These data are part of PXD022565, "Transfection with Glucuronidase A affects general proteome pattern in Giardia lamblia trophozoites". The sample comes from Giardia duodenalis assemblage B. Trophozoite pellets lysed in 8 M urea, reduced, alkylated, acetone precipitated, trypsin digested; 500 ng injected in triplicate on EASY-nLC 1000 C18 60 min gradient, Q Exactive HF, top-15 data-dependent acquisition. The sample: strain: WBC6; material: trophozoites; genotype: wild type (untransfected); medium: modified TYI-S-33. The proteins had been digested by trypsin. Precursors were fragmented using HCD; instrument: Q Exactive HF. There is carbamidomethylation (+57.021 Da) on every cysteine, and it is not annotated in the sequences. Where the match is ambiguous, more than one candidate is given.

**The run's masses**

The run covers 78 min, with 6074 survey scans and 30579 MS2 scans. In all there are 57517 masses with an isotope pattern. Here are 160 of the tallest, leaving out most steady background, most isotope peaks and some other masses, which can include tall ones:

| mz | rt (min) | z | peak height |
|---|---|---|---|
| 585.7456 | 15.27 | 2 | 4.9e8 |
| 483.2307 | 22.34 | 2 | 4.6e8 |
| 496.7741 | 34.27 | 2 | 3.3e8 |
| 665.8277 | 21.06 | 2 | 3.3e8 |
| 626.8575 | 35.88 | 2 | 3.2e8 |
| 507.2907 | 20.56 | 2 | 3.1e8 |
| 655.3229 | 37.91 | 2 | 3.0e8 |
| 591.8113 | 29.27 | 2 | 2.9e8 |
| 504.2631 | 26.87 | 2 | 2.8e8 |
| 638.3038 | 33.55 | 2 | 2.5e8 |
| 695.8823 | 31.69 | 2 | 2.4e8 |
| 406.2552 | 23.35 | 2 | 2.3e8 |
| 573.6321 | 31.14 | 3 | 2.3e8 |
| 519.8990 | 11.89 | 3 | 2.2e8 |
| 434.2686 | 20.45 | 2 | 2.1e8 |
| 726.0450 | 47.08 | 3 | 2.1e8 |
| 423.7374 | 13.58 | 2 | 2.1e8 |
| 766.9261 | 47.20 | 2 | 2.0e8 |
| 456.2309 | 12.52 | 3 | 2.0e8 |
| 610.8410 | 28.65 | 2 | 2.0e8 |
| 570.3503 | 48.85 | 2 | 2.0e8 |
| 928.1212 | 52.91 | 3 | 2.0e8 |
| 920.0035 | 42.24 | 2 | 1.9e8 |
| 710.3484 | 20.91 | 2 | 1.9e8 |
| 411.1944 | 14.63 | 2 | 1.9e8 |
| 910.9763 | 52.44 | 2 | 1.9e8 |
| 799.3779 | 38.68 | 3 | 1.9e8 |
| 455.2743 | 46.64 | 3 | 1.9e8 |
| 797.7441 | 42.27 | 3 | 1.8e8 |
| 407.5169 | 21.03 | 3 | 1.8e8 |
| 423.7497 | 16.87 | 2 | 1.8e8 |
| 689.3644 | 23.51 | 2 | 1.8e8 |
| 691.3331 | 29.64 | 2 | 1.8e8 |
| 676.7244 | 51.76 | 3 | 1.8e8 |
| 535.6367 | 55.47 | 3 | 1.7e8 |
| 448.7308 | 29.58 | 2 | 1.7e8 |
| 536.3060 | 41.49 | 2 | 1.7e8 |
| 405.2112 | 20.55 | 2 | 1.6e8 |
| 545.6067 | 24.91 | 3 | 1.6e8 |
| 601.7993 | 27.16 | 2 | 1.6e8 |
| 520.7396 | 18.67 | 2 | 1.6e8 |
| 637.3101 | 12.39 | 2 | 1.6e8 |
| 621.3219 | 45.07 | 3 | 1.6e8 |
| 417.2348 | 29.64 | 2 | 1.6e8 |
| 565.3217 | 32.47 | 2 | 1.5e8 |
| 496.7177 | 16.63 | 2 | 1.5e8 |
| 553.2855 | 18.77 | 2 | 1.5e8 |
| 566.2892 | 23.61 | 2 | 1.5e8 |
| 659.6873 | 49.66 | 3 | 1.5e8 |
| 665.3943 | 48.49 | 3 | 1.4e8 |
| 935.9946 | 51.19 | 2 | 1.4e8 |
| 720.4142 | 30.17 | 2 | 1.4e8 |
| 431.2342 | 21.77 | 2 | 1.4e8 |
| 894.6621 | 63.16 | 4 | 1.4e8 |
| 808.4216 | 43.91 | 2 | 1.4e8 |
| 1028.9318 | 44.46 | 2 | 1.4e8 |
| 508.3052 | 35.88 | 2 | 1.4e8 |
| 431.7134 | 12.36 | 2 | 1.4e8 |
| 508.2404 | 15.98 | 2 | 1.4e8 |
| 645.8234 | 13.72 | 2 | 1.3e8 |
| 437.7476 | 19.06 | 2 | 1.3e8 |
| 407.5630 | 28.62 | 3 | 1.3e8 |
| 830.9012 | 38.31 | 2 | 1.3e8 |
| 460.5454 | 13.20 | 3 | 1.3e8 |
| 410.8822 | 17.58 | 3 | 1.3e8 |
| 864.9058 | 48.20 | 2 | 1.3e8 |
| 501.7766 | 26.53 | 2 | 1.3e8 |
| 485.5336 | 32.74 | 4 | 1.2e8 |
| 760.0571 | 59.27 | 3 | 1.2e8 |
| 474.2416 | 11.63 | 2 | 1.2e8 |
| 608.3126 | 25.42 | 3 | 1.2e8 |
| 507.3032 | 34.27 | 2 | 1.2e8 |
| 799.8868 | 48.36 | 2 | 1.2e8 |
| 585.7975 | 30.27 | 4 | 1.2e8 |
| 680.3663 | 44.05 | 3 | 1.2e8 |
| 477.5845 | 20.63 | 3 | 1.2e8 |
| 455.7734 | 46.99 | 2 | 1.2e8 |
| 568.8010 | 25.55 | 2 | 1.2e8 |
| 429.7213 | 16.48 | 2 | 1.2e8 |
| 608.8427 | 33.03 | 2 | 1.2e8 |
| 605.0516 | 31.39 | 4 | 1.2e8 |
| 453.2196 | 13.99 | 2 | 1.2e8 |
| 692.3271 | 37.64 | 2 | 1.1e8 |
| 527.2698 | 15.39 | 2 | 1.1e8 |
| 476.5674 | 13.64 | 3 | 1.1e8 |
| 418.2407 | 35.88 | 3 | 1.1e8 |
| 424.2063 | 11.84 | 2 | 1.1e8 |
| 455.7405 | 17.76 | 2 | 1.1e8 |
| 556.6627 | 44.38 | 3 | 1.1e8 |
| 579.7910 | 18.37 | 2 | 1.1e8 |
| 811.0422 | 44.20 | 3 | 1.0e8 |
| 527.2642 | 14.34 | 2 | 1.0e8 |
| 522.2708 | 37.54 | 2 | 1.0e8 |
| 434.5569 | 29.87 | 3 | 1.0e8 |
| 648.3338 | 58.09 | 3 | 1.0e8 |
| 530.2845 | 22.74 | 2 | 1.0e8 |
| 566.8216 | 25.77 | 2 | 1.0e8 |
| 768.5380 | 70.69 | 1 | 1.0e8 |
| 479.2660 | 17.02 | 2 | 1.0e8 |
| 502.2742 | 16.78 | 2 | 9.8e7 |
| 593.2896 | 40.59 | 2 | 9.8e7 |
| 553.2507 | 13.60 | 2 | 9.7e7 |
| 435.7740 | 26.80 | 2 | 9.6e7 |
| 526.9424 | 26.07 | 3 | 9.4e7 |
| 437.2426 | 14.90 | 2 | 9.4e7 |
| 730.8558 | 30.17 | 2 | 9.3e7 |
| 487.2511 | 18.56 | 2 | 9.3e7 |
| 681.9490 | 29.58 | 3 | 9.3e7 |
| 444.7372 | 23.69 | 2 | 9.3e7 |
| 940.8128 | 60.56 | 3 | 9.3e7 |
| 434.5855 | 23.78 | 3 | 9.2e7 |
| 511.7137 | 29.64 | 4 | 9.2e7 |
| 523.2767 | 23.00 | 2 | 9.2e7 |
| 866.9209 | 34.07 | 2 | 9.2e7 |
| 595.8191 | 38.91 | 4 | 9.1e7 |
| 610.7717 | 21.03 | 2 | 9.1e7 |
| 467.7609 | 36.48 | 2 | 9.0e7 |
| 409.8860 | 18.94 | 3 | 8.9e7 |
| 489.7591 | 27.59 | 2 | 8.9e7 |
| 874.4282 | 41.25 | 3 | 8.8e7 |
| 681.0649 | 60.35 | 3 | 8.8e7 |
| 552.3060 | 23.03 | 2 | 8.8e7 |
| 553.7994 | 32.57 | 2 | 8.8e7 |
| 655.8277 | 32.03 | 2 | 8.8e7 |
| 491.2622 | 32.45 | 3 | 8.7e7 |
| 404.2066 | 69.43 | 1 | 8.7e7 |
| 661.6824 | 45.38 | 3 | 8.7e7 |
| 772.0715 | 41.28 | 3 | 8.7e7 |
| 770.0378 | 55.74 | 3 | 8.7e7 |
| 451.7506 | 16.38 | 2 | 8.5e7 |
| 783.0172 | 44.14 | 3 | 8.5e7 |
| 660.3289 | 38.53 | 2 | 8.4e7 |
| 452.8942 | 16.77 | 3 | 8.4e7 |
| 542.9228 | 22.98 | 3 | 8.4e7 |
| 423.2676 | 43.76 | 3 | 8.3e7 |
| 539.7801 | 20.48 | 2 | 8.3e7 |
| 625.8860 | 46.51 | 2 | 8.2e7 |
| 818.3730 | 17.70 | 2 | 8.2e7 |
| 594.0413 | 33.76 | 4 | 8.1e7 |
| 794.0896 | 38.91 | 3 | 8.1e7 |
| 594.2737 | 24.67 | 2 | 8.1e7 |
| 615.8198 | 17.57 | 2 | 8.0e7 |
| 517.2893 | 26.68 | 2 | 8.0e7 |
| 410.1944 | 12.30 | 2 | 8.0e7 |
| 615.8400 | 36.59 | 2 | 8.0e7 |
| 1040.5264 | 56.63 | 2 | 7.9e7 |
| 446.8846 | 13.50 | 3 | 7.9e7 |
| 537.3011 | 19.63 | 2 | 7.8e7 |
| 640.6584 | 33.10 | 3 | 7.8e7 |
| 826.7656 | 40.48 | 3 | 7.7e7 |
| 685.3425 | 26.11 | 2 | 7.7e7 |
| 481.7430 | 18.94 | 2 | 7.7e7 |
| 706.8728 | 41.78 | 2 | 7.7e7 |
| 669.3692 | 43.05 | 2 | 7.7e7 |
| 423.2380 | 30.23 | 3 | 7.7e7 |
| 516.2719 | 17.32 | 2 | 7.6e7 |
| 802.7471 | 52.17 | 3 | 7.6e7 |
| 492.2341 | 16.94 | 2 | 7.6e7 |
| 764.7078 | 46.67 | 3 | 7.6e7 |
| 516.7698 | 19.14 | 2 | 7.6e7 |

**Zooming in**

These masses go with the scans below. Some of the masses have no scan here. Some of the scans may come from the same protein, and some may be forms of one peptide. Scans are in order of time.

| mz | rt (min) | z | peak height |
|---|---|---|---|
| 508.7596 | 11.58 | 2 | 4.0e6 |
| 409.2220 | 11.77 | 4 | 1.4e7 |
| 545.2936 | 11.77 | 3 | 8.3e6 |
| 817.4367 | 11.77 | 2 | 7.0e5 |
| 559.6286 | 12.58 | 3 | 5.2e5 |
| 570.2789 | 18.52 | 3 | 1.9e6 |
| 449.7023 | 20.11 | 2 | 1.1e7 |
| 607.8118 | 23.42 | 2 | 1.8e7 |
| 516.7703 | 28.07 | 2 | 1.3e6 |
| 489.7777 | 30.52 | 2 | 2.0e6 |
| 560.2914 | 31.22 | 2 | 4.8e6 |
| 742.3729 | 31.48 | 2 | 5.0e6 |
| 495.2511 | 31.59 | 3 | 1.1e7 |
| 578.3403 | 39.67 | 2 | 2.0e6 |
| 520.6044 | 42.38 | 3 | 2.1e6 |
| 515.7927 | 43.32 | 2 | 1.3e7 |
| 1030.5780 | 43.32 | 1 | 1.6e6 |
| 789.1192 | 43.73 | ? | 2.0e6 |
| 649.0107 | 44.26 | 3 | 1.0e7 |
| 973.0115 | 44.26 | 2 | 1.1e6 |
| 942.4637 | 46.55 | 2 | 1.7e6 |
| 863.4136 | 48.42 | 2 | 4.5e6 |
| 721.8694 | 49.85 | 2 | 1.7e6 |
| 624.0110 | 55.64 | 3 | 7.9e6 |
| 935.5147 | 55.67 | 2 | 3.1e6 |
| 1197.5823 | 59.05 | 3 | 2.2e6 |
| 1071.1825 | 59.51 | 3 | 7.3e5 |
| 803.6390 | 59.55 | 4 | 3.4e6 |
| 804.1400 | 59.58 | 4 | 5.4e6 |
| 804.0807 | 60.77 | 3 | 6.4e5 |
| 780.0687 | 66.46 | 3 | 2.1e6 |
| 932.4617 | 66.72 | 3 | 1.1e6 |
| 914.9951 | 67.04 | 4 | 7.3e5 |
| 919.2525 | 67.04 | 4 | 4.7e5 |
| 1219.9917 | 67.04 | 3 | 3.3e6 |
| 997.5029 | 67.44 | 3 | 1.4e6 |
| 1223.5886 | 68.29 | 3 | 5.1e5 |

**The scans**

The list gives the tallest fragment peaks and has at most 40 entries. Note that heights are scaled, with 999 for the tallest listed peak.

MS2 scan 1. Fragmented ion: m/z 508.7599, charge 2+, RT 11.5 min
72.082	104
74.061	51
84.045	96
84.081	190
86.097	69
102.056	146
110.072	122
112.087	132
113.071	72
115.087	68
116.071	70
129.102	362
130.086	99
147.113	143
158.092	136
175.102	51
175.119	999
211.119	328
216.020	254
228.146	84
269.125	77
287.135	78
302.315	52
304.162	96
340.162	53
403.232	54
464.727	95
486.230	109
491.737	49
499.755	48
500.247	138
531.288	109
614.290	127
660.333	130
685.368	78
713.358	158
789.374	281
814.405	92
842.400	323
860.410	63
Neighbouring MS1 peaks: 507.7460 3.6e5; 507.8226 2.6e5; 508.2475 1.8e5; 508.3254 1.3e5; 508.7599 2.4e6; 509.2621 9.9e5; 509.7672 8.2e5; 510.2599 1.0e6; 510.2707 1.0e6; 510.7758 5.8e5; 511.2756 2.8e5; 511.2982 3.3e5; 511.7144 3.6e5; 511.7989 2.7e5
Fragment annotation: 72.082: imm V; 84.045: imm E-18; 102.056: imm E; 112.087: imm R-17; 158.092: y1-17; 175.119: y1; 211.119: b2-17; 228.146: b2; 287.135: y2-17; 304.162: y2; 340.162: b3-17; 403.232: y3; 464.727: y7-17^2+; 486.230: b4; 499.755: precursor-18^2+; 500.247: precursor-17^2+; 531.288: y4; 614.290: b5; 660.333: y5; 685.368: a6; 713.358: b6; 789.374: y6; 814.405: a7; 842.400: b7
First choice: AREEQVER, 99%

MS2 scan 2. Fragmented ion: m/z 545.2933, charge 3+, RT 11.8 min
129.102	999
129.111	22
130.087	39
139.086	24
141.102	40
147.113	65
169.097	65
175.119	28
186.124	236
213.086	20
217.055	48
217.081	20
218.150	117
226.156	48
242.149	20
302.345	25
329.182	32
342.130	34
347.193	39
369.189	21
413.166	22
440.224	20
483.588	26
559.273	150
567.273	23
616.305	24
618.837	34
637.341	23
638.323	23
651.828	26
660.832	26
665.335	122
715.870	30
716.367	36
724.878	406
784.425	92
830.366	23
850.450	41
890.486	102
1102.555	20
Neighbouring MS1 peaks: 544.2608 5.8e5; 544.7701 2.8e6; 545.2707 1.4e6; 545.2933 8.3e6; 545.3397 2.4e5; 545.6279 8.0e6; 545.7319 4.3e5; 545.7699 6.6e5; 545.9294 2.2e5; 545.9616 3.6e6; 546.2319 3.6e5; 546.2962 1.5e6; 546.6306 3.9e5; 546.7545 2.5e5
Fragment annotation: 129.102: y1-18; 130.087: y1-17; 147.113: y1; 169.097: b2-17; 186.124: b2; 213.086: internal PD; 218.150: y2; 226.156: internal KP; 329.182: y3-18; 342.130: internal PDE; 347.193: y3; 369.189: internal PDR; 413.166: internal PDEA; 440.224: internal PDRA; 483.588: y13^3+; 559.273: y5; 618.837: y11^2+; 665.335: internal PDRAPQ; 715.870: y13-18^2+; 716.367: y13-17^2+; 724.878: y13^2+; 784.425: y7; 850.450: b8
First choice: GKPDRAPQPKPDEAK, 99%

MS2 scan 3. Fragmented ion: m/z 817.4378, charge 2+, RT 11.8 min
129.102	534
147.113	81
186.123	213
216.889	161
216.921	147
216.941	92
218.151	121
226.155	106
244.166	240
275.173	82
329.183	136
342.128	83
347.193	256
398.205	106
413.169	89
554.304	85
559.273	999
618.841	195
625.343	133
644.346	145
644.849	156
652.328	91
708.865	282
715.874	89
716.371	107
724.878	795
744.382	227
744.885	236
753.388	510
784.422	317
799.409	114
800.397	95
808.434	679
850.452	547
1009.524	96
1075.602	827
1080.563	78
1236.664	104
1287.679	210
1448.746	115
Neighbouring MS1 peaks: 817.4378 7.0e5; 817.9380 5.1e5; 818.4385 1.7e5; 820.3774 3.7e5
The same neutral mass as scan 2, at another charge and at about the same time. Recurring here: that scan's b8, y1, y2, y3, y5, y7, y11^2+ and y13^2+.
Fragment annotation: 129.102: y1-18; 147.113: y1; 186.123: b2; 218.151: y2; 226.155: internal KP; 329.183: y3-18; 342.128: internal PDE; 347.193: y3; 398.205: b4; 413.169: internal PDEA; 554.304: b5; 559.273: y5; 618.841: y11^2+; 625.343: b6; 644.346: b12^2+; 644.849: b12^2+ 13C; 708.865: b13^2+; 715.874: y13-18^2+; 716.371: y13-17^2+; 724.878: y13^2+; 744.382: b14^2+; 744.885: b14^2+ 13C; 784.422: y7; 808.434: precursor-18^2+; 850.452: b8; 1009.524: y9; 1075.602: b10; 1080.563: y10; 1236.664: y11; 1287.679: b12; 1448.746: y13
First choice: GKPDRAPQPKPDEAK, 99%

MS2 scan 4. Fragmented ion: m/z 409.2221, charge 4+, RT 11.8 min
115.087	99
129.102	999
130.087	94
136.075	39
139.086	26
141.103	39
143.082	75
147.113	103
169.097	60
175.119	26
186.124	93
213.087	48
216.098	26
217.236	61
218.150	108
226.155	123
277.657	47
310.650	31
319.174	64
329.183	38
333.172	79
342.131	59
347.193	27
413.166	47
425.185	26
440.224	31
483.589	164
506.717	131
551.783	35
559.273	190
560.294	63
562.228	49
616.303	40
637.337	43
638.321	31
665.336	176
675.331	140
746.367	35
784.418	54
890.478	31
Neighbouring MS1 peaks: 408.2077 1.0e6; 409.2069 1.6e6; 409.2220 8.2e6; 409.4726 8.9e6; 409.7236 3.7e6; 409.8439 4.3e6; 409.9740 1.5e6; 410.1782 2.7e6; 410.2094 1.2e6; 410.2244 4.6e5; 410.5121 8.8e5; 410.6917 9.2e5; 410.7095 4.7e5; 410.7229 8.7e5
Same neutral mass as scan 2, in a different charge state and at about the same time. The peaks in common include that scan's b2, y1, y2, y3, y5, y7 and y13^3+.
Fragment annotation: 129.102: y1-18; 130.087: y1-17; 147.113: y1; 169.097: b2-17; 186.124: b2; 218.150: y2; 277.657: b5^2+; 329.183: y3-18; 342.131: internal PDE; 347.193: y3; 413.166: internal PDEA; 440.224: internal PDRA; 483.589: y13^3+; 559.273: y5; 665.336: internal PDRAPQ; 784.418: y7
First choice: GKPDRAPQPKPDEAK, 99%

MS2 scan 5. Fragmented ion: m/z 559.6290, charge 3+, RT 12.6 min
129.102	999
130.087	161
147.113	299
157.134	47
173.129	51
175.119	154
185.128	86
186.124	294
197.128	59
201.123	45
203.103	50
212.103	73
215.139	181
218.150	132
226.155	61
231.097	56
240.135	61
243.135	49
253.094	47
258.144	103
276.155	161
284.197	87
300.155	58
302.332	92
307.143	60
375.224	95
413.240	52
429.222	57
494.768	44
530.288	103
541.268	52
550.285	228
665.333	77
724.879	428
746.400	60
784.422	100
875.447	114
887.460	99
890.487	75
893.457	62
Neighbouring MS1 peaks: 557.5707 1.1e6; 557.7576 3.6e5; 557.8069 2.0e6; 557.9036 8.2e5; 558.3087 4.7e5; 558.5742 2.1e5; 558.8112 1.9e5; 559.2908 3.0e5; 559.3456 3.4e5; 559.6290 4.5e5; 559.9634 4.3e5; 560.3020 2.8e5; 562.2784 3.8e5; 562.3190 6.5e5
Fragment annotation: 129.102: y1-18; 130.087: y1-17; 147.113: y1; 201.123: y2-17; 212.103: b2-17; 218.150: y2; 665.333: internal PDRAPQ; 724.879: y13^2+; 784.422: y7; 875.447: b8-18; 893.457: b8
First choice: [Carbamyl]-GKPDRAPQPKPDEAK, 40%

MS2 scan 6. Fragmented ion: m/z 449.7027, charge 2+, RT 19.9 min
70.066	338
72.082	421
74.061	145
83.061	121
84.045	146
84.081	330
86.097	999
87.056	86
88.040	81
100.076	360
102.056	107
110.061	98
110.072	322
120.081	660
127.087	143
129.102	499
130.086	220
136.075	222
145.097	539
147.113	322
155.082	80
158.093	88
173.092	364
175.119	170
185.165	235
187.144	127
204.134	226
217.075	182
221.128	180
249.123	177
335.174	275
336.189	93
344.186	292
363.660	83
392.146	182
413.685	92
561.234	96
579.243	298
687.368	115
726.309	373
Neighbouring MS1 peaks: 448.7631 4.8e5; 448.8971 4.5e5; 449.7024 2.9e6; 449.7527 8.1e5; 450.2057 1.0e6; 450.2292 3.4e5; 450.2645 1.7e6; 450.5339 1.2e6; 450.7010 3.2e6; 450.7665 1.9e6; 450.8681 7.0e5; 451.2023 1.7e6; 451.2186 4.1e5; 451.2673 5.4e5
Fragment annotation: 74.061: imm T; 84.045: imm E-18; 84.081: imm K-17; 88.040: imm D; 102.056: imm E; 120.081: imm F; 129.102: y1-18; 130.086: y1-17; 145.097: a2; 147.113: y1; 155.082: b2-18; 173.092: b2; 204.134: y2; 335.174: y3; 363.660: y6^2+; 392.146: internal FED; 561.234: y5-18; 579.243: y5; 726.309: y6
First choice: ATFEDMGK, 99%

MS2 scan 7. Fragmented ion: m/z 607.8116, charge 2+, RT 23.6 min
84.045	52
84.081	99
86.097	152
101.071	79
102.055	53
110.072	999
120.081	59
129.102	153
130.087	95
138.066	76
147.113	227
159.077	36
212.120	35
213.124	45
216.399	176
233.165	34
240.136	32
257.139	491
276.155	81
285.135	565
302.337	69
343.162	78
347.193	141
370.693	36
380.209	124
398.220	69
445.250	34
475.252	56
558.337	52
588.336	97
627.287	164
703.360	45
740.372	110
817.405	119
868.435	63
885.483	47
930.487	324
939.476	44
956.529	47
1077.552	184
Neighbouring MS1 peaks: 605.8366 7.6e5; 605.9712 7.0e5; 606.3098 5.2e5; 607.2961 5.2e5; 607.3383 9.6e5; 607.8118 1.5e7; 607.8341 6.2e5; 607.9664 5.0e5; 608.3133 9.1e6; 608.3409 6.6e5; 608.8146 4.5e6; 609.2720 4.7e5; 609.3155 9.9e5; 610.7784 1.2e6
Fragment annotation: 84.045: imm E-18; 84.081: imm K-17; 86.097: imm L/I; 101.071: imm Q; 102.055: imm E; 110.072: imm H; 120.081: imm F; 129.102: y1-18; 130.087: y1-17; 147.113: y1; 257.139: a2; 276.155: y2; 285.135: b2; 343.162: internal IND; 347.193: y3; 370.693: b6^2+; 380.209: b3-18; 398.220: b3; 475.252: y4; 588.336: y5; 627.287: b5; 703.360: y6; 740.372: b6; 817.405: y7; 868.435: b7; 930.487: y8; 939.476: b8; 1077.552: y9
First choice: HFINDLQAEK, 99%

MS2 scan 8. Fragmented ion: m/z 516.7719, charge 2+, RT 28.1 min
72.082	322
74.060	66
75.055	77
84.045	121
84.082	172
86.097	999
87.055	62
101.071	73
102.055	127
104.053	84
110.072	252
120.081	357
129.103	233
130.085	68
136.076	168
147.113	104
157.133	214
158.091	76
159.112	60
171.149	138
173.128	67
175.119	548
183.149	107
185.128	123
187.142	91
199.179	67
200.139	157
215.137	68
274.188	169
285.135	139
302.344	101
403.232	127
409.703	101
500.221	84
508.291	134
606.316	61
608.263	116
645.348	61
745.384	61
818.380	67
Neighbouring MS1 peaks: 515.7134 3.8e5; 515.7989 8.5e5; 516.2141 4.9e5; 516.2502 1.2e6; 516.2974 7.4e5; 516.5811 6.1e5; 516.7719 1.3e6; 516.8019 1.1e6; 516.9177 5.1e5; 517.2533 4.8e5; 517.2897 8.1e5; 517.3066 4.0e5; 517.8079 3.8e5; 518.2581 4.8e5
Fragment annotation: 72.082: imm V; 84.045: imm E-18; 86.097: imm L/I; 87.055: imm N; 102.055: imm E; 158.091: y1-17; 175.119: y1; 403.232: y3; 645.348: y5
First choice: SSVNLEDLR, 55%; KARDGACVR, 5%
More than one peptide fits the precursor and some of the fragments.

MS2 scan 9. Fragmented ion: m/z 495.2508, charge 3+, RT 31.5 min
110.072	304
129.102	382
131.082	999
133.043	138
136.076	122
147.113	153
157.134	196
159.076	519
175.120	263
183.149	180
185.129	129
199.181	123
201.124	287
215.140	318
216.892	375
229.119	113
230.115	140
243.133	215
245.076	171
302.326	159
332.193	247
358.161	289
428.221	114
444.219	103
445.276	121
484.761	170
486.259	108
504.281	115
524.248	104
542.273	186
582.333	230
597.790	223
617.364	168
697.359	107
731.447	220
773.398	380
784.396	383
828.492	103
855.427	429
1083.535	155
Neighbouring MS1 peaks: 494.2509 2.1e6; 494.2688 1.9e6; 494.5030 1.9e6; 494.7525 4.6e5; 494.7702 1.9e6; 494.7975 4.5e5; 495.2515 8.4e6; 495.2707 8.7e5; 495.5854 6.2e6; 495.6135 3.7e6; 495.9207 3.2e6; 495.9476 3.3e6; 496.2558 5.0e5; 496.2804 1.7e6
Fragment annotation: 110.072: imm H; 129.102: y1-18; 131.082: a2; 147.113: y1; 157.134: internal AL-28; 159.076: b2; 185.129: internal AL; 201.124: internal DL-28; 215.140: internal LE-28; 229.119: internal DL; 243.133: internal LE; 245.076: internal ED; 332.193: y3; 358.161: internal LED; 428.221: y8^2+; 445.276: y4; 484.761: y9^2+; 542.273: y10^2+; 582.333: y5; 597.790: y11-18^2+; 697.359: y6; 784.396: y7; 855.427: y8; 1083.535: y10
First choice: SALEDLASDHIGQK, 99%

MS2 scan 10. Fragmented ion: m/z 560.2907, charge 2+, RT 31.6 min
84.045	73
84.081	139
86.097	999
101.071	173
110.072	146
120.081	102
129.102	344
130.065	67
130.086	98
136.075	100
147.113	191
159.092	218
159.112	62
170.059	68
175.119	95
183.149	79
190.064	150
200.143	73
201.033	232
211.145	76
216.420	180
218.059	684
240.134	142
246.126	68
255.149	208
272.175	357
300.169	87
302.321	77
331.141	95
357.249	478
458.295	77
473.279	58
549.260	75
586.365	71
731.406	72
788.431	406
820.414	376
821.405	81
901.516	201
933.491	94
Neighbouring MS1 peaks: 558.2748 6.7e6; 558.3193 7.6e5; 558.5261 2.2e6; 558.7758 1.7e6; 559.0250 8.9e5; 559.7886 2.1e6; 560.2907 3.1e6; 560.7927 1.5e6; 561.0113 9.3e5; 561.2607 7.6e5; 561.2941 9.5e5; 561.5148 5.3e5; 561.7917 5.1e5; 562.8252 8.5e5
Fragment annotation: 84.081: imm K-17; 86.097: imm L/I; 129.102: y1-18; 130.086: y1-17; 147.113: y1; 183.149: internal PL-28; 190.064: a2; 211.145: internal PL; 218.059: b2; 331.141: b3; 357.249: y3; 458.295: y4; 731.406: y6; 788.431: y7; 901.516: y8
First choice: GCIGCLTPLK with an M+1 precursor, 90%

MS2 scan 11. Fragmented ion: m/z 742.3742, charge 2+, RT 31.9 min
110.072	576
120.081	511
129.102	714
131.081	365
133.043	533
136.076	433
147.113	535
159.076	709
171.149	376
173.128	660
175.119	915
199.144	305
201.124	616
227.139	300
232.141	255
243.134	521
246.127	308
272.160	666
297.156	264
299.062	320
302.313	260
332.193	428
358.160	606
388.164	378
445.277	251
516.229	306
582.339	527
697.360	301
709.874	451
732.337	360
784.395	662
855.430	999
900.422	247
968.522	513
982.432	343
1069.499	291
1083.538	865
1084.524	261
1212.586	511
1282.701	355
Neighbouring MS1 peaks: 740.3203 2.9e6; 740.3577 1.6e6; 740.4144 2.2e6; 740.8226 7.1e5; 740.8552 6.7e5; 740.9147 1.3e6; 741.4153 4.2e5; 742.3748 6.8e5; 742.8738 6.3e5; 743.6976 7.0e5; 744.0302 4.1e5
Same neutral mass as scan 9, at another charge and at about the same time. Recurring here: that scan's y1, y3, y4, y5, y6, y7, y8 and y10.
Fragment annotation: 110.072: imm H; 129.102: y1-18; 131.081: a2; 147.113: y1; 159.076: b2; 243.134: internal LE; 272.160: b3; 332.193: y3; 358.160: internal LED; 445.277: y4; 516.229: b5; 582.339: y5; 697.360: y6; 784.395: y7; 855.430: y8; 968.522: y9; 1083.538: y10; 1212.586: y11
First choice: SALEDLASDHIGQK, 99%

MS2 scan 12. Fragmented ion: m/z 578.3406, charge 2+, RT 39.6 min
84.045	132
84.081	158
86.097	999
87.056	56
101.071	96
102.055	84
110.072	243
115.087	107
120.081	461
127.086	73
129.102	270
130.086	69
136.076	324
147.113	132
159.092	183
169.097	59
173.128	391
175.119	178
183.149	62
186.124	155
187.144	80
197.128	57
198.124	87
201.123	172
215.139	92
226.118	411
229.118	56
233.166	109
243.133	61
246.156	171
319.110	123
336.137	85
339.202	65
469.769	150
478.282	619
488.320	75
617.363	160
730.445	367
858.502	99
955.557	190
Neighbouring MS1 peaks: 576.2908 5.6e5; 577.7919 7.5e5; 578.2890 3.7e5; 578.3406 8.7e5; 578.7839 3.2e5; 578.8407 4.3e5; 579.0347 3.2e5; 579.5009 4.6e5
Fragment annotation: 84.045: imm E-18; 86.097: imm L/I; 101.071: imm Q; 102.055: imm E; 173.128: a2; 175.119: y1; 187.144: internal LT-28; 197.128: internal LT-18; 198.124: internal PQ-28; 201.123: b2; 215.139: internal LT; 226.118: internal PQ; 229.118: internal EV; 243.133: internal IE; 339.202: internal LPQ; 469.769: y8-17^2+; 478.282: y8^2+; 488.320: y4; 617.363: y5; 730.445: y6; 858.502: y7; 955.557: y8
First choice: SLPQIEVLTR, 99%

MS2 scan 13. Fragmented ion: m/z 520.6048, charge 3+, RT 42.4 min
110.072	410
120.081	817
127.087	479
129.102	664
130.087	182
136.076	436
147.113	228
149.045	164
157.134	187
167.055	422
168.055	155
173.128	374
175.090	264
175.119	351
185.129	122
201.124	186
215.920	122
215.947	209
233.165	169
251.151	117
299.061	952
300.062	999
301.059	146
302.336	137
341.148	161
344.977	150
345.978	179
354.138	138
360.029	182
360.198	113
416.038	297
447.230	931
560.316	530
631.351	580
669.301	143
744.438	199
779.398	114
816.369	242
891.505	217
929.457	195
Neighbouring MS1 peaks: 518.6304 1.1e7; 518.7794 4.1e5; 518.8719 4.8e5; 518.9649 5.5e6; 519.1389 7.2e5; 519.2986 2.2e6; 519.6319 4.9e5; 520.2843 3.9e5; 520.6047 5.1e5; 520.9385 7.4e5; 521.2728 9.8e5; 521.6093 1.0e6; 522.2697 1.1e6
Fragment annotation: 110.072: imm H; 120.081: imm F; 175.090: a2; 175.119: y1; 354.138: internal TDH; 360.198: y3; 447.230: y4; 560.316: y5; 631.351: y6; 669.301: b6; 744.438: y7; 816.369: b7; 891.505: y8; 929.457: b8
First choice: AMTDHLFLAISNAR, 99%

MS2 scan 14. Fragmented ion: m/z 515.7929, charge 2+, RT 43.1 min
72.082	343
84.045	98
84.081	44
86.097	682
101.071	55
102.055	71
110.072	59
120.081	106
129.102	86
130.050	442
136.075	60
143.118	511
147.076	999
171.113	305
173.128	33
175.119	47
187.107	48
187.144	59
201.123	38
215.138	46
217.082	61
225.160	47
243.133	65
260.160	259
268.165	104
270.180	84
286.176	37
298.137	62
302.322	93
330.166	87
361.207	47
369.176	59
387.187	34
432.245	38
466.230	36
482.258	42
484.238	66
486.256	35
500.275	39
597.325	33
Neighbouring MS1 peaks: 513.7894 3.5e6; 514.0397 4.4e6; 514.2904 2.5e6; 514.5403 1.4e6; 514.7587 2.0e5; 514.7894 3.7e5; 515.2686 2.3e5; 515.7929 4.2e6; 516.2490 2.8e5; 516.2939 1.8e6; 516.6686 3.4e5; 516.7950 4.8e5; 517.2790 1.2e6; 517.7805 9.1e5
Fragment annotation: 72.082: imm V; 84.045: imm E-18; 86.097: imm L/I; 101.071: imm Q; 102.055: imm E; 130.050: y1-17; 143.118: a2; 147.076: y1; 171.113: b2; 187.107: internal VS; 187.144: internal TL-28; 215.138: internal TL; 217.082: internal SE; 243.133: y2-17; 260.160: y2; 268.165: internal IAT-18; 270.180: b3; 286.176: internal IAT; 330.166: internal SEI; 361.207: y3; 432.245: y4; 486.256: b5
First choice: GIVSEIATLQ, 99%

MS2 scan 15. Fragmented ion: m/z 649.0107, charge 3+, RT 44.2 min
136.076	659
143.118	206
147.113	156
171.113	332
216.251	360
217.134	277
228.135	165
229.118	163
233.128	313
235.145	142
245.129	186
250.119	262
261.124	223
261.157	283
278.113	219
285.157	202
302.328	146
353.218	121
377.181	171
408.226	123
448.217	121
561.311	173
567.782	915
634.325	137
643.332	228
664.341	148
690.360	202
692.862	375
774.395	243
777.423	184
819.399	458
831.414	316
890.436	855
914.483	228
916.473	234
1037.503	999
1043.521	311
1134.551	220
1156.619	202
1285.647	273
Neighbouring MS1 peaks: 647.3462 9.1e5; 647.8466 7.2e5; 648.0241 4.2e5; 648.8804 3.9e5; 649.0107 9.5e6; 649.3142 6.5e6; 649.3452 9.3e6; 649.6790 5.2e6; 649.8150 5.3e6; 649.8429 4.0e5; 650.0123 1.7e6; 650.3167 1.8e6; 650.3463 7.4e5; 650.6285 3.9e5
Fragment annotation: 136.076: imm Y; 143.118: a2; 147.113: y1; 171.113: b2; 228.135: internal LN; 229.118: internal VE; 250.119: internal NY-28; 261.157: y2; 278.113: internal NY; 285.157: internal GLN; 377.181: internal NYV; 408.226: y3; 448.217: internal GLNY; 561.311: b5; 634.325: y10-18^2+; 643.332: y10^2+; 664.341: y5; 692.862: y11^2+; 774.395: y12^2+; 777.423: y6; 831.414: y13^2+; 914.483: y7; 916.473: y15^2+; 1043.521: y8; 1156.619: y9; 1285.647: y10
First choice: LGLNYVEIEHLQQFNK, 99%
Likely interfering peptide: YPFAEEWLSR, charge 2, m/z 649.31; its peaks: 261.124: b2; 690.360: y5; 819.399: y6; 890.436: y7; 1037.503: y8; 1134.551: y9

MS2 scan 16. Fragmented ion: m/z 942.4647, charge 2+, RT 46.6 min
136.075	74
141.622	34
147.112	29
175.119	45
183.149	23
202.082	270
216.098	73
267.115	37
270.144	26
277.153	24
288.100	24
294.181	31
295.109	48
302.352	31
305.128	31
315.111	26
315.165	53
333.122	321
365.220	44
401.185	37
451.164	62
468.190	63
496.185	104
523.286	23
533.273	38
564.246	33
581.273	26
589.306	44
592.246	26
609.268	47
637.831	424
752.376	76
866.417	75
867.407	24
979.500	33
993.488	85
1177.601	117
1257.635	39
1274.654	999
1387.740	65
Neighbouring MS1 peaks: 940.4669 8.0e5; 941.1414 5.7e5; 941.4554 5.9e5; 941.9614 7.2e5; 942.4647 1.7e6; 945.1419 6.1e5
Fragment annotation: 136.075: imm Y; 175.119: y1; 202.082: b2; 267.115: internal MY-28; 277.153: internal YL; 295.109: internal MY; 305.128: a3; 315.111: b3-18; 333.122: b3; 468.190: a4; 496.185: b4; 523.286: internal PPTIN; 581.273: a5; 589.306: y10^2+; 592.246: b5-17; 609.268: b5; 637.831: y11^2+; 752.376: y6; 866.417: y7; 979.500: y8; 1177.601: y10; 1257.635: y11-17; 1274.654: y11; 1387.740: y12
First choice: SNMYLPPTINPSYMVR with an M+1 precursor, 99%

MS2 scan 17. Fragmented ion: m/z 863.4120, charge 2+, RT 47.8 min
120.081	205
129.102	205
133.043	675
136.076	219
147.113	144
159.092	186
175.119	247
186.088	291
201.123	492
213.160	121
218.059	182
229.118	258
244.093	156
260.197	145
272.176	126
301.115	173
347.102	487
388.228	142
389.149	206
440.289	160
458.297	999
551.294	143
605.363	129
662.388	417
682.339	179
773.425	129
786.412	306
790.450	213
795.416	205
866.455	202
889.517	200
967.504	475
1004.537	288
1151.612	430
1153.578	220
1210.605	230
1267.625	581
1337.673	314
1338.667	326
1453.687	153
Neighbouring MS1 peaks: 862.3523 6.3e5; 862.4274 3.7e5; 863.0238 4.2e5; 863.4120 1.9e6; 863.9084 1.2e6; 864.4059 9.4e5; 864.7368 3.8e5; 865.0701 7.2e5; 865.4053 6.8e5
Fragment annotation: 120.081: imm F; 129.102: y1-18; 133.043: imm C(cam); 147.113: y1; 186.088: internal QG; 201.123: a2; 218.059: internal CG; 229.118: b2; 260.197: y2; 347.102: internal CGE; 389.149: b3; 440.289: y4-18; 458.297: y4; 605.363: y5; 662.388: y6; 773.425: y7-17; 790.450: y7; 889.517: y8; 1004.537: y9; 1151.612: y10; 1337.673: y12; 1338.667: y12 13C
First choice: DLCGEFDVQGFPTIK, 99%

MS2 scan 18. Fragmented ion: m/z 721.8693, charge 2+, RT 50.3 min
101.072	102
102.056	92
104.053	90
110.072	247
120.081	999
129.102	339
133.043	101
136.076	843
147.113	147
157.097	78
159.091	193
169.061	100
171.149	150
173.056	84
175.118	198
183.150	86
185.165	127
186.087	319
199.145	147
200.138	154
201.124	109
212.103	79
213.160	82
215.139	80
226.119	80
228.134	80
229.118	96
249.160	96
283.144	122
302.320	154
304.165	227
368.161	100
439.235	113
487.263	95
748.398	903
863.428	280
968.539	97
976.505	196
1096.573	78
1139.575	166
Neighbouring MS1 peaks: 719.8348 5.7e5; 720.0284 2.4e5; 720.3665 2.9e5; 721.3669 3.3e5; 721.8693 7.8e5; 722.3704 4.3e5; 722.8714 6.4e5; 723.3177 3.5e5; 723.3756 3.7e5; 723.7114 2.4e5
Fragment annotation: 102.056: imm E; 120.081: imm F; 129.102: a2; 136.076: imm Y; 157.097: b2; 175.118: y1; 201.124: internal LD-28; 229.118: internal LD; 304.165: b3; 368.161: internal GFY; 748.398: y6; 863.428: y7; 976.505: b9; 1139.575: b10
First choice: VGFYLDPLAYER, 99%

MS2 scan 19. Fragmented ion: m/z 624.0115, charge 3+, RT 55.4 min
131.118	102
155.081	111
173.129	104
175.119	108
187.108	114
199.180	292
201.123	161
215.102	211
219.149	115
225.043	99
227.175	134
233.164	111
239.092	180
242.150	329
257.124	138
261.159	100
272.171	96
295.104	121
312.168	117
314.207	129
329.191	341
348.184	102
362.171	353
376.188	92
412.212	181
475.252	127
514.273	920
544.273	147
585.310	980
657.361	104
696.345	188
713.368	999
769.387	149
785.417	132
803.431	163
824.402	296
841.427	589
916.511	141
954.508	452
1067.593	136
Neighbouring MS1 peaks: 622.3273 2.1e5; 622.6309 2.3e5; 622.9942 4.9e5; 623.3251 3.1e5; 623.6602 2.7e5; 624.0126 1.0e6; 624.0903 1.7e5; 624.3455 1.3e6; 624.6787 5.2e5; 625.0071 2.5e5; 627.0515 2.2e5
Fragment annotation: 155.081: internal GP; 173.129: internal SL-28; 175.119: y1; 187.108: a2; 199.180: internal LI-28; 201.123: internal SL; 215.102: b2; 227.175: internal LI; 233.164: internal FL-28; 242.150: internal LQ; 257.124: internal QQ; 261.159: internal FL; 272.171: y2; 312.168: y3-17; 314.207: internal SLI; 329.191: y3; 362.171: b3; 376.188: internal DFL; 475.252: b4; 514.273: y5; 585.310: y6; 696.345: y7-17; 713.368: y7; 785.417: b7-18; 803.431: b7; 824.402: y8-17; 841.427: y8; 916.511: b8; 954.508: y9; 1067.593: y10
First choice: VDFLQSLILQQAGQGPR, 99%

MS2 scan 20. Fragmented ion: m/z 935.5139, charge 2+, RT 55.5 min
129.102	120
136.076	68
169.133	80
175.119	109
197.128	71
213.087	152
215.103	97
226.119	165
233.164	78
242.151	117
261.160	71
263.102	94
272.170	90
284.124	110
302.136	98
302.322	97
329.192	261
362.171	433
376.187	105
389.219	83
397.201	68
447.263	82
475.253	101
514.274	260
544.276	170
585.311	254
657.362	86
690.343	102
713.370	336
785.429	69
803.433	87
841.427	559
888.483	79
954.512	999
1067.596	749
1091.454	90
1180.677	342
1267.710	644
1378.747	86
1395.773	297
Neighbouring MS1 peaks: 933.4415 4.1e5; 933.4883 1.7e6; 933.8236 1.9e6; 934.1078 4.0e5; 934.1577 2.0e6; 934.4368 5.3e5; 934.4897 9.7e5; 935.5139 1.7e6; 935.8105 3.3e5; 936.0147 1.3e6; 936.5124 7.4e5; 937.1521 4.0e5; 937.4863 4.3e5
Same neutral mass as scan 19, at another charge and at about the same time. Recurring here: scan 19's y2, y3, y5, y6, y7, y8, y9 and y10.
Fragment annotation: 175.119: y1; 215.103: b2; 233.164: internal FL-28; 242.151: internal LQ; 261.160: internal FL; 263.102: internal DF; 272.170: y2; 329.192: y3; 362.171: b3; 376.187: internal DFL; 389.219: internal FLQ; 447.263: a4; 475.253: b4; 514.274: y5; 585.311: y6; 690.343: b6; 713.370: y7; 803.433: b7; 841.427: y8; 954.512: y9; 1067.596: y10; 1180.677: y11; 1267.710: y12; 1378.747: y13-17; 1395.773: y13
First choice: VDFLQSLILQQAGQGPR, 99%

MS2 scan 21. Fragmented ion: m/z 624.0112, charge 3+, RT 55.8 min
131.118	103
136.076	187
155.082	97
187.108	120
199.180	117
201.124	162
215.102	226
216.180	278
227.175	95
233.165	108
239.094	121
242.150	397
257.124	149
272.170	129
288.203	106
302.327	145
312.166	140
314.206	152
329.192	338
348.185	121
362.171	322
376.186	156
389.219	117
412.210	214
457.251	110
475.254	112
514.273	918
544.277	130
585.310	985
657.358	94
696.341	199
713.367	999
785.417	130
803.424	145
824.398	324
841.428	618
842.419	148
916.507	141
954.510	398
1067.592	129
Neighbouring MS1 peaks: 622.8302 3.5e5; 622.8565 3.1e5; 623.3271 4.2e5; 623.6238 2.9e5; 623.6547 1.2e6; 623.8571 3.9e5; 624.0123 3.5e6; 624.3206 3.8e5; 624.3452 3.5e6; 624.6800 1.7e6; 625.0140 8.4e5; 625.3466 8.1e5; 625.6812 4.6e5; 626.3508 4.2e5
Same precursor as scan 19 and at about the same time. Shared peaks include scan 19's y2, y3, y5, y6, y7, y8, y9 and y10.
Fragment annotation: 155.082: internal GP; 187.108: a2; 199.180: internal LI-28; 201.124: internal SL; 215.102: b2; 227.175: internal LI; 242.150: internal LQ; 257.124: internal QQ; 272.170: y2; 312.166: y3-17; 314.206: internal SLI; 329.192: y3; 362.171: b3; 376.186: internal DFL; 389.219: internal FLQ; 457.251: y4; 475.254: b4; 514.273: y5; 585.310: y6; 696.341: y7-17; 713.367: y7; 785.417: b7-18; 803.424: b7; 824.398: y8-17; 841.428: y8; 916.507: b8; 954.510: y9; 1067.592: y10
First choice: VDFLQSLILQQAGQGPR, 99%

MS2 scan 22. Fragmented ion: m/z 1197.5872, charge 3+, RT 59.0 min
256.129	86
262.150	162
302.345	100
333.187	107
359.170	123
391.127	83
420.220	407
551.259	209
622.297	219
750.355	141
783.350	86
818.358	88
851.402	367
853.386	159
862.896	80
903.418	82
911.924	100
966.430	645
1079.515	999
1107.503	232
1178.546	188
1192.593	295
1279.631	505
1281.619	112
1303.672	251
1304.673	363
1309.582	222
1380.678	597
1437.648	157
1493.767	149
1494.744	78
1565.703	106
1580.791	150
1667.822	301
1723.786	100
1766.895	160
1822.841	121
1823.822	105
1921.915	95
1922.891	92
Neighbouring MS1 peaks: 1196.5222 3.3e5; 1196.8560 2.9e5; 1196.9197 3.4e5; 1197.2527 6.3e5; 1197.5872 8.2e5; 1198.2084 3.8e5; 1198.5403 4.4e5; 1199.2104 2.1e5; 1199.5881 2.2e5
Fragment annotation: 256.129: b3-18; 262.150: y2; 333.187: y3; 420.220: y4; 551.259: y5; 622.297: y6; 750.355: y7; 783.350: b14^2+; 818.358: b15-17^2+; 851.402: y8; 853.386: b16-18^2+; 903.418: b17-17^2+; 911.924: b17^2+; 966.430: y9; 1079.515: y10; 1107.503: b10; 1178.546: b11; 1192.593: y11; 1279.631: y12; 1309.582: b12; 1380.678: y13; 1437.648: b13; 1493.767: y14; 1565.703: b14; 1580.791: y15; 1667.822: y16; 1723.786: b16; 1766.895: y17; 1822.841: b17; 1921.915: b18
First choice: SSVFTNDRAEAMQQSAVVSSLTSILDTQAMSASR with an M+2 precursor, 99%

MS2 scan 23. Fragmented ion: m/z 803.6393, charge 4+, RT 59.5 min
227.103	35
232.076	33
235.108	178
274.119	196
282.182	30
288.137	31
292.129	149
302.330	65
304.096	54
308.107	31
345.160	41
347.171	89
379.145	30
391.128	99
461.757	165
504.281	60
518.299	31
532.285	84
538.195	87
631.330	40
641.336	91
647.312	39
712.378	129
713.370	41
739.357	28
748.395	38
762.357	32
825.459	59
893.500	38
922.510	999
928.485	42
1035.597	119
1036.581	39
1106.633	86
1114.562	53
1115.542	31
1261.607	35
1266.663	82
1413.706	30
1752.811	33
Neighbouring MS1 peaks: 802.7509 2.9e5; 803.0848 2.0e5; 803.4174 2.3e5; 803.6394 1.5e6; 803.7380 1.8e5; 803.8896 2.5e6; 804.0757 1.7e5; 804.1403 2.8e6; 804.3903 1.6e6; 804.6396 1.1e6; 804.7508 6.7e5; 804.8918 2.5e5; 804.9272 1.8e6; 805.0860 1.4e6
Fragment annotation: 227.103: internal PE; 232.076: internal CA; 235.108: b2; 274.119: b3-18; 282.182: internal PAI; 292.129: b3; 304.096: internal GMD; 308.107: internal FC; 345.160: internal CAL; 379.145: internal FCA; 391.128: internal SGMD; 461.757: y8^2+; 504.281: y4; 518.299: y9^2+; 538.195: b5; 641.336: y5; 647.312: internal PETYR; 712.378: y6; 825.459: y7; 922.510: y8; 1035.597: y9; 1106.633: y10; 1266.663: y11
First choice: FSGMDPETYRPAIGEFFCALPIAHTIDR, 90%

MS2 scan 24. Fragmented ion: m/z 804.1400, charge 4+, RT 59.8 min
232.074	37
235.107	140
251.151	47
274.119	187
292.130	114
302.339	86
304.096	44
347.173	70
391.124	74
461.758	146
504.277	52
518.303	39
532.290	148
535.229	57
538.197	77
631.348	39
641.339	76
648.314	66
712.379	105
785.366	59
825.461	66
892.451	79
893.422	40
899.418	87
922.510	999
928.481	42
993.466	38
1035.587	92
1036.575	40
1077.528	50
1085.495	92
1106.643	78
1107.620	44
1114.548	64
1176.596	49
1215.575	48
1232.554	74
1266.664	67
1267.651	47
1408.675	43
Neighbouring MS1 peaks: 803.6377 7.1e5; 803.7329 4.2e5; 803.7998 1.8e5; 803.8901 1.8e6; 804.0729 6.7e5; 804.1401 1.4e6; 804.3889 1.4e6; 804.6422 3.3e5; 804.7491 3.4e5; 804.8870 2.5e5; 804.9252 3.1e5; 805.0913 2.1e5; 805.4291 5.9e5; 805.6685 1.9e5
Fragment annotation: 232.074: internal CA; 235.107: b2; 274.119: b3-18; 292.130: b3; 304.096: internal GMD; 461.758: y8^2+; 504.277: y4; 518.303: y9^2+; 538.197: b5; 641.339: y5; 712.379: y6; 825.461: y7; 922.510: y8; 1035.587: y9; 1106.643: y10; 1266.664: y11
First choice: FSGMDPETYRPAIGEFFCALPIAHTIDR with an M+2 precursor, 90%

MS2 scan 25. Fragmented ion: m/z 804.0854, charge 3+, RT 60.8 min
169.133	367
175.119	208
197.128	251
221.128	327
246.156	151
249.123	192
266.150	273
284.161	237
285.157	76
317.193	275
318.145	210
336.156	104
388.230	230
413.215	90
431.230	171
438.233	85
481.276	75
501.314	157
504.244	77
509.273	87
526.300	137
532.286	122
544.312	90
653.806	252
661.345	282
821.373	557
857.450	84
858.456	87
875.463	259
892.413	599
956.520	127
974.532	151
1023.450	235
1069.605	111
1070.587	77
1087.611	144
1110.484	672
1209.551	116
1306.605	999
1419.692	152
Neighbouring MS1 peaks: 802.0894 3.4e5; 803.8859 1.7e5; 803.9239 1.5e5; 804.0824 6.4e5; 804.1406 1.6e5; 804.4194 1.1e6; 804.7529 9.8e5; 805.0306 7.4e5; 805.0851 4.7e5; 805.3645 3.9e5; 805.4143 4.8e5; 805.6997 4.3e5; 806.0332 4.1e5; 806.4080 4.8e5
Fragment annotation: none made
First choice: not identified

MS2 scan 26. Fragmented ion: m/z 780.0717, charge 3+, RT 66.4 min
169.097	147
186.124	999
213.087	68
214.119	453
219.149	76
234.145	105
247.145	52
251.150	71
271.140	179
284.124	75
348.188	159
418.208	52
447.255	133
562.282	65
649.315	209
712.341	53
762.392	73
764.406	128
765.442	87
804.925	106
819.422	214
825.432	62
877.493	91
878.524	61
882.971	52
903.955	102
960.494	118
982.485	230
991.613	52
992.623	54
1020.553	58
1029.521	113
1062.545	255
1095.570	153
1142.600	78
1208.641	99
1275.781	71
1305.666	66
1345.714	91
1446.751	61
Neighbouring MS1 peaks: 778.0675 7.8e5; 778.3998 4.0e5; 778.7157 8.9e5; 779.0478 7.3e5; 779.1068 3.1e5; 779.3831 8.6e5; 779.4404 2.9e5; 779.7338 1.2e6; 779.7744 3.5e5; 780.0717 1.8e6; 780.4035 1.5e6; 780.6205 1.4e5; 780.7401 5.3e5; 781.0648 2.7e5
Fragment annotation: 186.124: a2; 214.119: b2; 234.145: y2; 251.150: internal HL; 271.140: b3; 348.188: y3; 418.208: b4; 447.255: y4; 562.282: y5; 649.315: y6; 762.392: y7; 819.422: y8; 903.955: y16^2+; 960.494: y17^2+; 982.485: y9; 1062.545: y19^2+; 1095.570: y10; 1208.641: y11; 1345.714: y12; 1446.751: y13
First choice: NVGFLSCLTHLLYGISDVNSK with an M+1 precursor, 99%

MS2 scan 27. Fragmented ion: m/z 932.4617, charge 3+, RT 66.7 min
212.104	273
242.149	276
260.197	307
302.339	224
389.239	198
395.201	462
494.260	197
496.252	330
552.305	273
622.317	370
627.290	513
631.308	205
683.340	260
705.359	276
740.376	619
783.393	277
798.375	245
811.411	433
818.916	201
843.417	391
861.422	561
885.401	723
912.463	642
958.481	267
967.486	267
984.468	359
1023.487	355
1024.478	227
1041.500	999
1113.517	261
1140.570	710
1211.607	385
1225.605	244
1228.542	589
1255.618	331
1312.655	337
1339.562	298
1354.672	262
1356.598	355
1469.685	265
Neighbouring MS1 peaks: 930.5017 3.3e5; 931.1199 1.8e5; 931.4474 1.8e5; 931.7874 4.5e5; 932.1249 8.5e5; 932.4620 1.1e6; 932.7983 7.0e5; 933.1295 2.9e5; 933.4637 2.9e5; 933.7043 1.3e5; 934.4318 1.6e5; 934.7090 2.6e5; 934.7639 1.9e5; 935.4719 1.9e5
Fragment annotation: 242.149: internal LQ; 260.197: y2; 389.239: y3; 552.305: y4; 631.308: b6-18; 683.340: y5; 798.375: y6; 885.401: y7; 984.468: y8; 1023.487: b9-18; 1024.478: b9-17; 1041.500: b9; 1113.517: y9; 1225.605: b11; 1228.542: y10; 1339.562: y11-17; 1356.598: y11; 1469.685: y12
First choice: LATEYAYQTLAVLQDEVSDMYELK with an M+2 precursor, 99%
Likely interfering peptide: LGFGTWQAPPEAVQTAVETALMTGYR, charge 3, m/z 932.13; its peaks: 395.201: y3; 496.252: y4; 627.290: y5; 740.376: y6; 811.411: y7; 861.422: b8; 912.463: y8; 958.481: b9; 1140.570: y10; 1211.607: y11; 1255.618: b12; 1312.655: y12; 1354.672: b13

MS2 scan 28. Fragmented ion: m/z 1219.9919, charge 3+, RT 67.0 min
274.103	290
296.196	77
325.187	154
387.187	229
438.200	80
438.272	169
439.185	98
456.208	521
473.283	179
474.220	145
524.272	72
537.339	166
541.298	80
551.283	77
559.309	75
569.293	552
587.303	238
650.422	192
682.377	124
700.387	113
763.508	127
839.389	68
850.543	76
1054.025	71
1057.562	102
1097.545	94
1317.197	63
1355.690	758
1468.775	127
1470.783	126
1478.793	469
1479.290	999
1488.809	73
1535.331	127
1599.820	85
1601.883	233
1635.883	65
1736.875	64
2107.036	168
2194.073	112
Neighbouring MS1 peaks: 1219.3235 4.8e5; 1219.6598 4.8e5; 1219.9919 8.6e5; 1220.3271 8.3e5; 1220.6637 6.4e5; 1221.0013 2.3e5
Fragment annotation: 274.103: b3; 325.187: internal PVQ; 387.187: b4; 438.272: internal IPVQ; 456.208: b5-18; 473.283: y4; 474.220: b5; 537.339: internal PVQLV; 559.309: a6; 569.293: b6-18; 587.303: b6; 650.422: internal PVQLVL; 682.377: b7-18; 700.387: b7; 1054.025: y19^2+; 1057.562: y10; 1097.545: y20^2+; 1355.690: y13; 1468.775: y14; 1478.793: y27^2+; 1479.290: y27^2+ 13C; 1535.331: y28^2+; 1599.820: y15; 1736.875: y16; 2107.036: y19; 2194.073: y20
First choice: SGELSIIPVQLVLLSPCLHMIPNSPSALTDINAR with an M+2 precursor, 90%

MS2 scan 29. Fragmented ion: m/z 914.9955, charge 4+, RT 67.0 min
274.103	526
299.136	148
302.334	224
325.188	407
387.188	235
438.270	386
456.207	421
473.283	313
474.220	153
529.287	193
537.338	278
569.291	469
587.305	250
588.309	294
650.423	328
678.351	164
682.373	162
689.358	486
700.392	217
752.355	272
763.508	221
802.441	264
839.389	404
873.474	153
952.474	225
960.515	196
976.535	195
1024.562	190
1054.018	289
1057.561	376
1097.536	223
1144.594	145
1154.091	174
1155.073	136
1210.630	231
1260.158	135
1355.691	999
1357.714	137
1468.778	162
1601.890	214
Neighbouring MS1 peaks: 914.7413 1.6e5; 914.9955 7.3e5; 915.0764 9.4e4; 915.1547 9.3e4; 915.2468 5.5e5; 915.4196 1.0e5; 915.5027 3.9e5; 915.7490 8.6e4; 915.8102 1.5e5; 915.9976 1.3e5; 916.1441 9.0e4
Fragment annotation: 274.103: b3; 299.136: internal PNS; 325.188: internal PVQ; 387.188: b4; 438.270: internal IPVQ; 456.207: b5-18; 473.283: y4; 474.220: b5; 529.287: y10^2+; 537.338: internal PVQLV; 569.291: b6-18; 587.305: b6; 588.309: y5; 650.423: internal PVQLVL; 678.351: y13^2+; 682.373: b7-18; 689.358: y6; 700.392: b7; 752.355: internal PCLHMI; 802.441: y7; 873.474: y8; 960.515: y9; 1024.562: b10; 1054.018: y19^2+; 1057.561: y10; 1097.536: y20^2+; 1144.594: y11; 1154.091: y21^2+; 1210.630: y22^2+; 1260.158: y23^2+; 1355.691: y13; 1468.778: y14
First choice: SGELSIIPVQLVLLSPCLHMIPNSPSALTDINAR with an M+1 precursor, 99%

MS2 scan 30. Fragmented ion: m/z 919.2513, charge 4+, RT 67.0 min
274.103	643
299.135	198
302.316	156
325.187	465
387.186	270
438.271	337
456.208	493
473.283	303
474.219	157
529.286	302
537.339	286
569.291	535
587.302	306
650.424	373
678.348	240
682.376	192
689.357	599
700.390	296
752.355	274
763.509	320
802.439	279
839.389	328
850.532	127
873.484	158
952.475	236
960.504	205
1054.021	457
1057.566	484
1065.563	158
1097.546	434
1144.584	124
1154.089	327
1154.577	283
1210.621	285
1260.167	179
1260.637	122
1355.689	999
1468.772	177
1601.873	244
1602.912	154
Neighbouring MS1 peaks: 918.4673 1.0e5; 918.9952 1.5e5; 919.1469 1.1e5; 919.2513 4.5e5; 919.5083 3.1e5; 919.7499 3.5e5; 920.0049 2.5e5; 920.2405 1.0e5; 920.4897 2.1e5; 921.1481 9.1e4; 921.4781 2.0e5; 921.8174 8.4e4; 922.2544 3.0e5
Fragment annotation: 274.103: b3; 299.135: internal PNS; 325.187: internal IPN; 387.186: b4; 456.208: b5-18; 473.283: y4; 474.219: b5; 529.286: y10^2+; 569.291: b6-18; 587.302: b6; 678.348: y13^2+; 682.376: b7-18; 689.357: y6; 700.390: b7; 752.355: internal PCLHMI; 802.439: y7; 873.484: y8; 960.504: y9; 1054.021: y19^2+; 1057.566: y10; 1097.546: y20^2+; 1144.584: y11; 1154.089: y21^2+; 1210.621: y22^2+; 1260.167: y23^2+; 1355.689: y13; 1468.772: y14
First choice: SGELSIIP[Oxidation]VQLVLLSPCLHMIPNSPSALTDINAR with an M+2 precursor, 90%

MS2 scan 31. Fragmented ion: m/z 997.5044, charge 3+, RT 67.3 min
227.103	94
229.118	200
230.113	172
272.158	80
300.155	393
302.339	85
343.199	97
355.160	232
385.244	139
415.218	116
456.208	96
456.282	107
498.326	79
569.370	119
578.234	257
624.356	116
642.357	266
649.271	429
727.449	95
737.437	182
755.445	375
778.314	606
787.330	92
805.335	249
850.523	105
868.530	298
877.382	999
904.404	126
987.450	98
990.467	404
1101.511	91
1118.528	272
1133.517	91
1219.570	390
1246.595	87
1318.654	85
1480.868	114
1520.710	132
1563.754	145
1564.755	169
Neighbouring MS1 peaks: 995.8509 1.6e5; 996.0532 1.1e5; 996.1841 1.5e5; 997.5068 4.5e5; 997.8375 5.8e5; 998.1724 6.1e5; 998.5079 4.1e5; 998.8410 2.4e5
Fragment annotation: 227.103: internal PE; 229.118: internal VE; 230.113: internal QT; 272.158: internal LTG; 300.155: internal VEA; 343.199: internal TQI; 355.160: internal PEQ; 385.244: b4; 456.208: internal PEQT; 498.326: b5; 569.370: b6; 578.234: y4; 649.271: y5; 727.449: a7; 737.437: b7-18; 755.445: b7; 778.314: y6; 850.523: b8-18; 868.530: b8; 877.382: y7; 990.467: y8; 1118.528: y9; 1219.570: y10; 1520.710: y13
First choice: ILTGIAWIPEQTFSDVTQIVEACNER, 99%

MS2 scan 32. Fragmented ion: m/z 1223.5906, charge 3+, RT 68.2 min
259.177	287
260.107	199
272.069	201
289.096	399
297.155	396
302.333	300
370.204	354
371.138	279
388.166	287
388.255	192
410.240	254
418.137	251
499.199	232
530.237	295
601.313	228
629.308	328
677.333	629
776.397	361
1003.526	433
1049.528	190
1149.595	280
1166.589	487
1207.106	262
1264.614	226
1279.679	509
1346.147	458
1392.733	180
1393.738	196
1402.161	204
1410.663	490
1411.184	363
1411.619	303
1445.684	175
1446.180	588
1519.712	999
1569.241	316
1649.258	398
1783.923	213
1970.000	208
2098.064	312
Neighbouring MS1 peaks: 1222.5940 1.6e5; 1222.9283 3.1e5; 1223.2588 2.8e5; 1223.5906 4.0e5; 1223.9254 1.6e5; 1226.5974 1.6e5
Fragment annotation: 260.107: internal CV; 289.096: internal QC; 370.204: b4; 388.166: internal QCV; 388.255: y3; 418.137: internal CEQ; 530.237: b5; 601.313: a6; 629.308: b6; 677.333: y5; 776.397: y6; 1049.528: y18^2+; 1149.595: y20^2+; 1207.106: y21^2+; 1264.614: y22^2+; 1346.147: y23^2+; 1393.738: y11; 1402.161: y24-17^2+; 1410.663: y24^2+; 1446.180: b26^2+; 1519.712: y26^2+; 1569.241: y27^2+; 1649.258: y28^2+; 1783.923: y14; 1970.000: y16; 2098.064: y18
First choice: AGIQCVFAEYDDTVGAADFDKILYN[Deamidated]LVCEQIK with an M+2 precursor, 90%

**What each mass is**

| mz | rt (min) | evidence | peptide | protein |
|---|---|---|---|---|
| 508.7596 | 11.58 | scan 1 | AREEQVER | - |
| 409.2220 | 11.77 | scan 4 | GKPDRAPQPKPDEAK | - |
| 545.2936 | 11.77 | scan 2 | GKPDRAPQPKPDEAK | - |
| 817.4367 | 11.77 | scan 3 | GKPDRAPQPKPDEAK | - |
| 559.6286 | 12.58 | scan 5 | [Carbamyl]-GKPDRAPQPKPDEAK (only a guess) | - |
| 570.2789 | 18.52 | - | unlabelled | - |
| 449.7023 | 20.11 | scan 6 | ATFEDMGK | - |
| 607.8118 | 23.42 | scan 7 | HFINDLQAEK | - |
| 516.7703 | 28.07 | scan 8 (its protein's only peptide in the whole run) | SSVNLEDLR (uncertain) | Helicase-related protein (A0A132NVS7), if the peptide is right (rests on one peptide) |
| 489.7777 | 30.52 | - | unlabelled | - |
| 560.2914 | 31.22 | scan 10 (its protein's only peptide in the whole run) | GCIGCLTPLK with an M+1 precursor | Putative AMMECR1 protein (A0A132NRQ3) (rests on one peptide) |
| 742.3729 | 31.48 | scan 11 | SALEDLASDHIGQK | - |
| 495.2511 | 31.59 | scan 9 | SALEDLASDHIGQK | - |
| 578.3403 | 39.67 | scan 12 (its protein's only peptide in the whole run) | SLPQIEVLTR | Nucleoside transporter (A0A132NVR6) (rests on one peptide) |
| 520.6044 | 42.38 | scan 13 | AMTDHLFLAISNAR | - |
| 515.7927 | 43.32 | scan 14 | GIVSEIATLQ | - |
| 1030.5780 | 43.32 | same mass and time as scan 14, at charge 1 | GIVSEIATLQ | - |
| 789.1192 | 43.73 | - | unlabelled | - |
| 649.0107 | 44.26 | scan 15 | LGLNYVEIEHLQQFNK | - |
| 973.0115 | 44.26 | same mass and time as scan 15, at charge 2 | LGLNYVEIEHLQQFNK | - |
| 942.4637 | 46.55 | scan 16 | SNMYLPPTINPSYMVR with an M+1 precursor | - |
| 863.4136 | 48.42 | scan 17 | DLCGEFDVQGFPTIK | - |
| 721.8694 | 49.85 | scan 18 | VGFYLDPLAYER | - |
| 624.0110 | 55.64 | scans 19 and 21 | VDFLQSLILQQAGQGPR | - |
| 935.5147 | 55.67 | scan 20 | VDFLQSLILQQAGQGPR | - |
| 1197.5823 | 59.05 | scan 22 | SSVFTNDRAEAMQQSAVVSSLTSILDTQAMSASR with an M+2 precursor | - |
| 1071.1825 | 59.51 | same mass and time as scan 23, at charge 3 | FSGMDPETYRPAIGEFFCALPIAHTIDR | - |
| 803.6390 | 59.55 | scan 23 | FSGMDPETYRPAIGEFFCALPIAHTIDR | - |
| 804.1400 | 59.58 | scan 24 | FSGMDPETYRPAIGEFFCALPIAHTIDR with an M+2 precursor | - |
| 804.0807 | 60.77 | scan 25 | unlabelled | - |
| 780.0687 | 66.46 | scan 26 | NVGFLSCLTHLLYGISDVNSK with an M+1 precursor | - |
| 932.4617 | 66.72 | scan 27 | LATEYAYQTLAVLQDEVSDMYELK with an M+2 precursor | - |
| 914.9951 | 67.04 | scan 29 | SGELSIIPVQLVLLSPCLHMIPNSPSALTDINAR with an M+1 precursor | - |
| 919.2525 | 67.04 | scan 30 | SGELSIIP[Oxidation]VQLVLLSPCLHMIPNSPSALTDINAR with an M+2 precursor | - |
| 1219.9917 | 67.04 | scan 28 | SGELSIIPVQLVLLSPCLHMIPNSPSALTDINAR with an M+2 precursor | - |
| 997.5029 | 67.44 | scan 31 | ILTGIAWIPEQTFSDVTQIVEACNER | - |
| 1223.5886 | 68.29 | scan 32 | AGIQCVFAEYDDTVGAADFDKILYN[Deamidated]LVCEQIK with an M+2 precursor | - |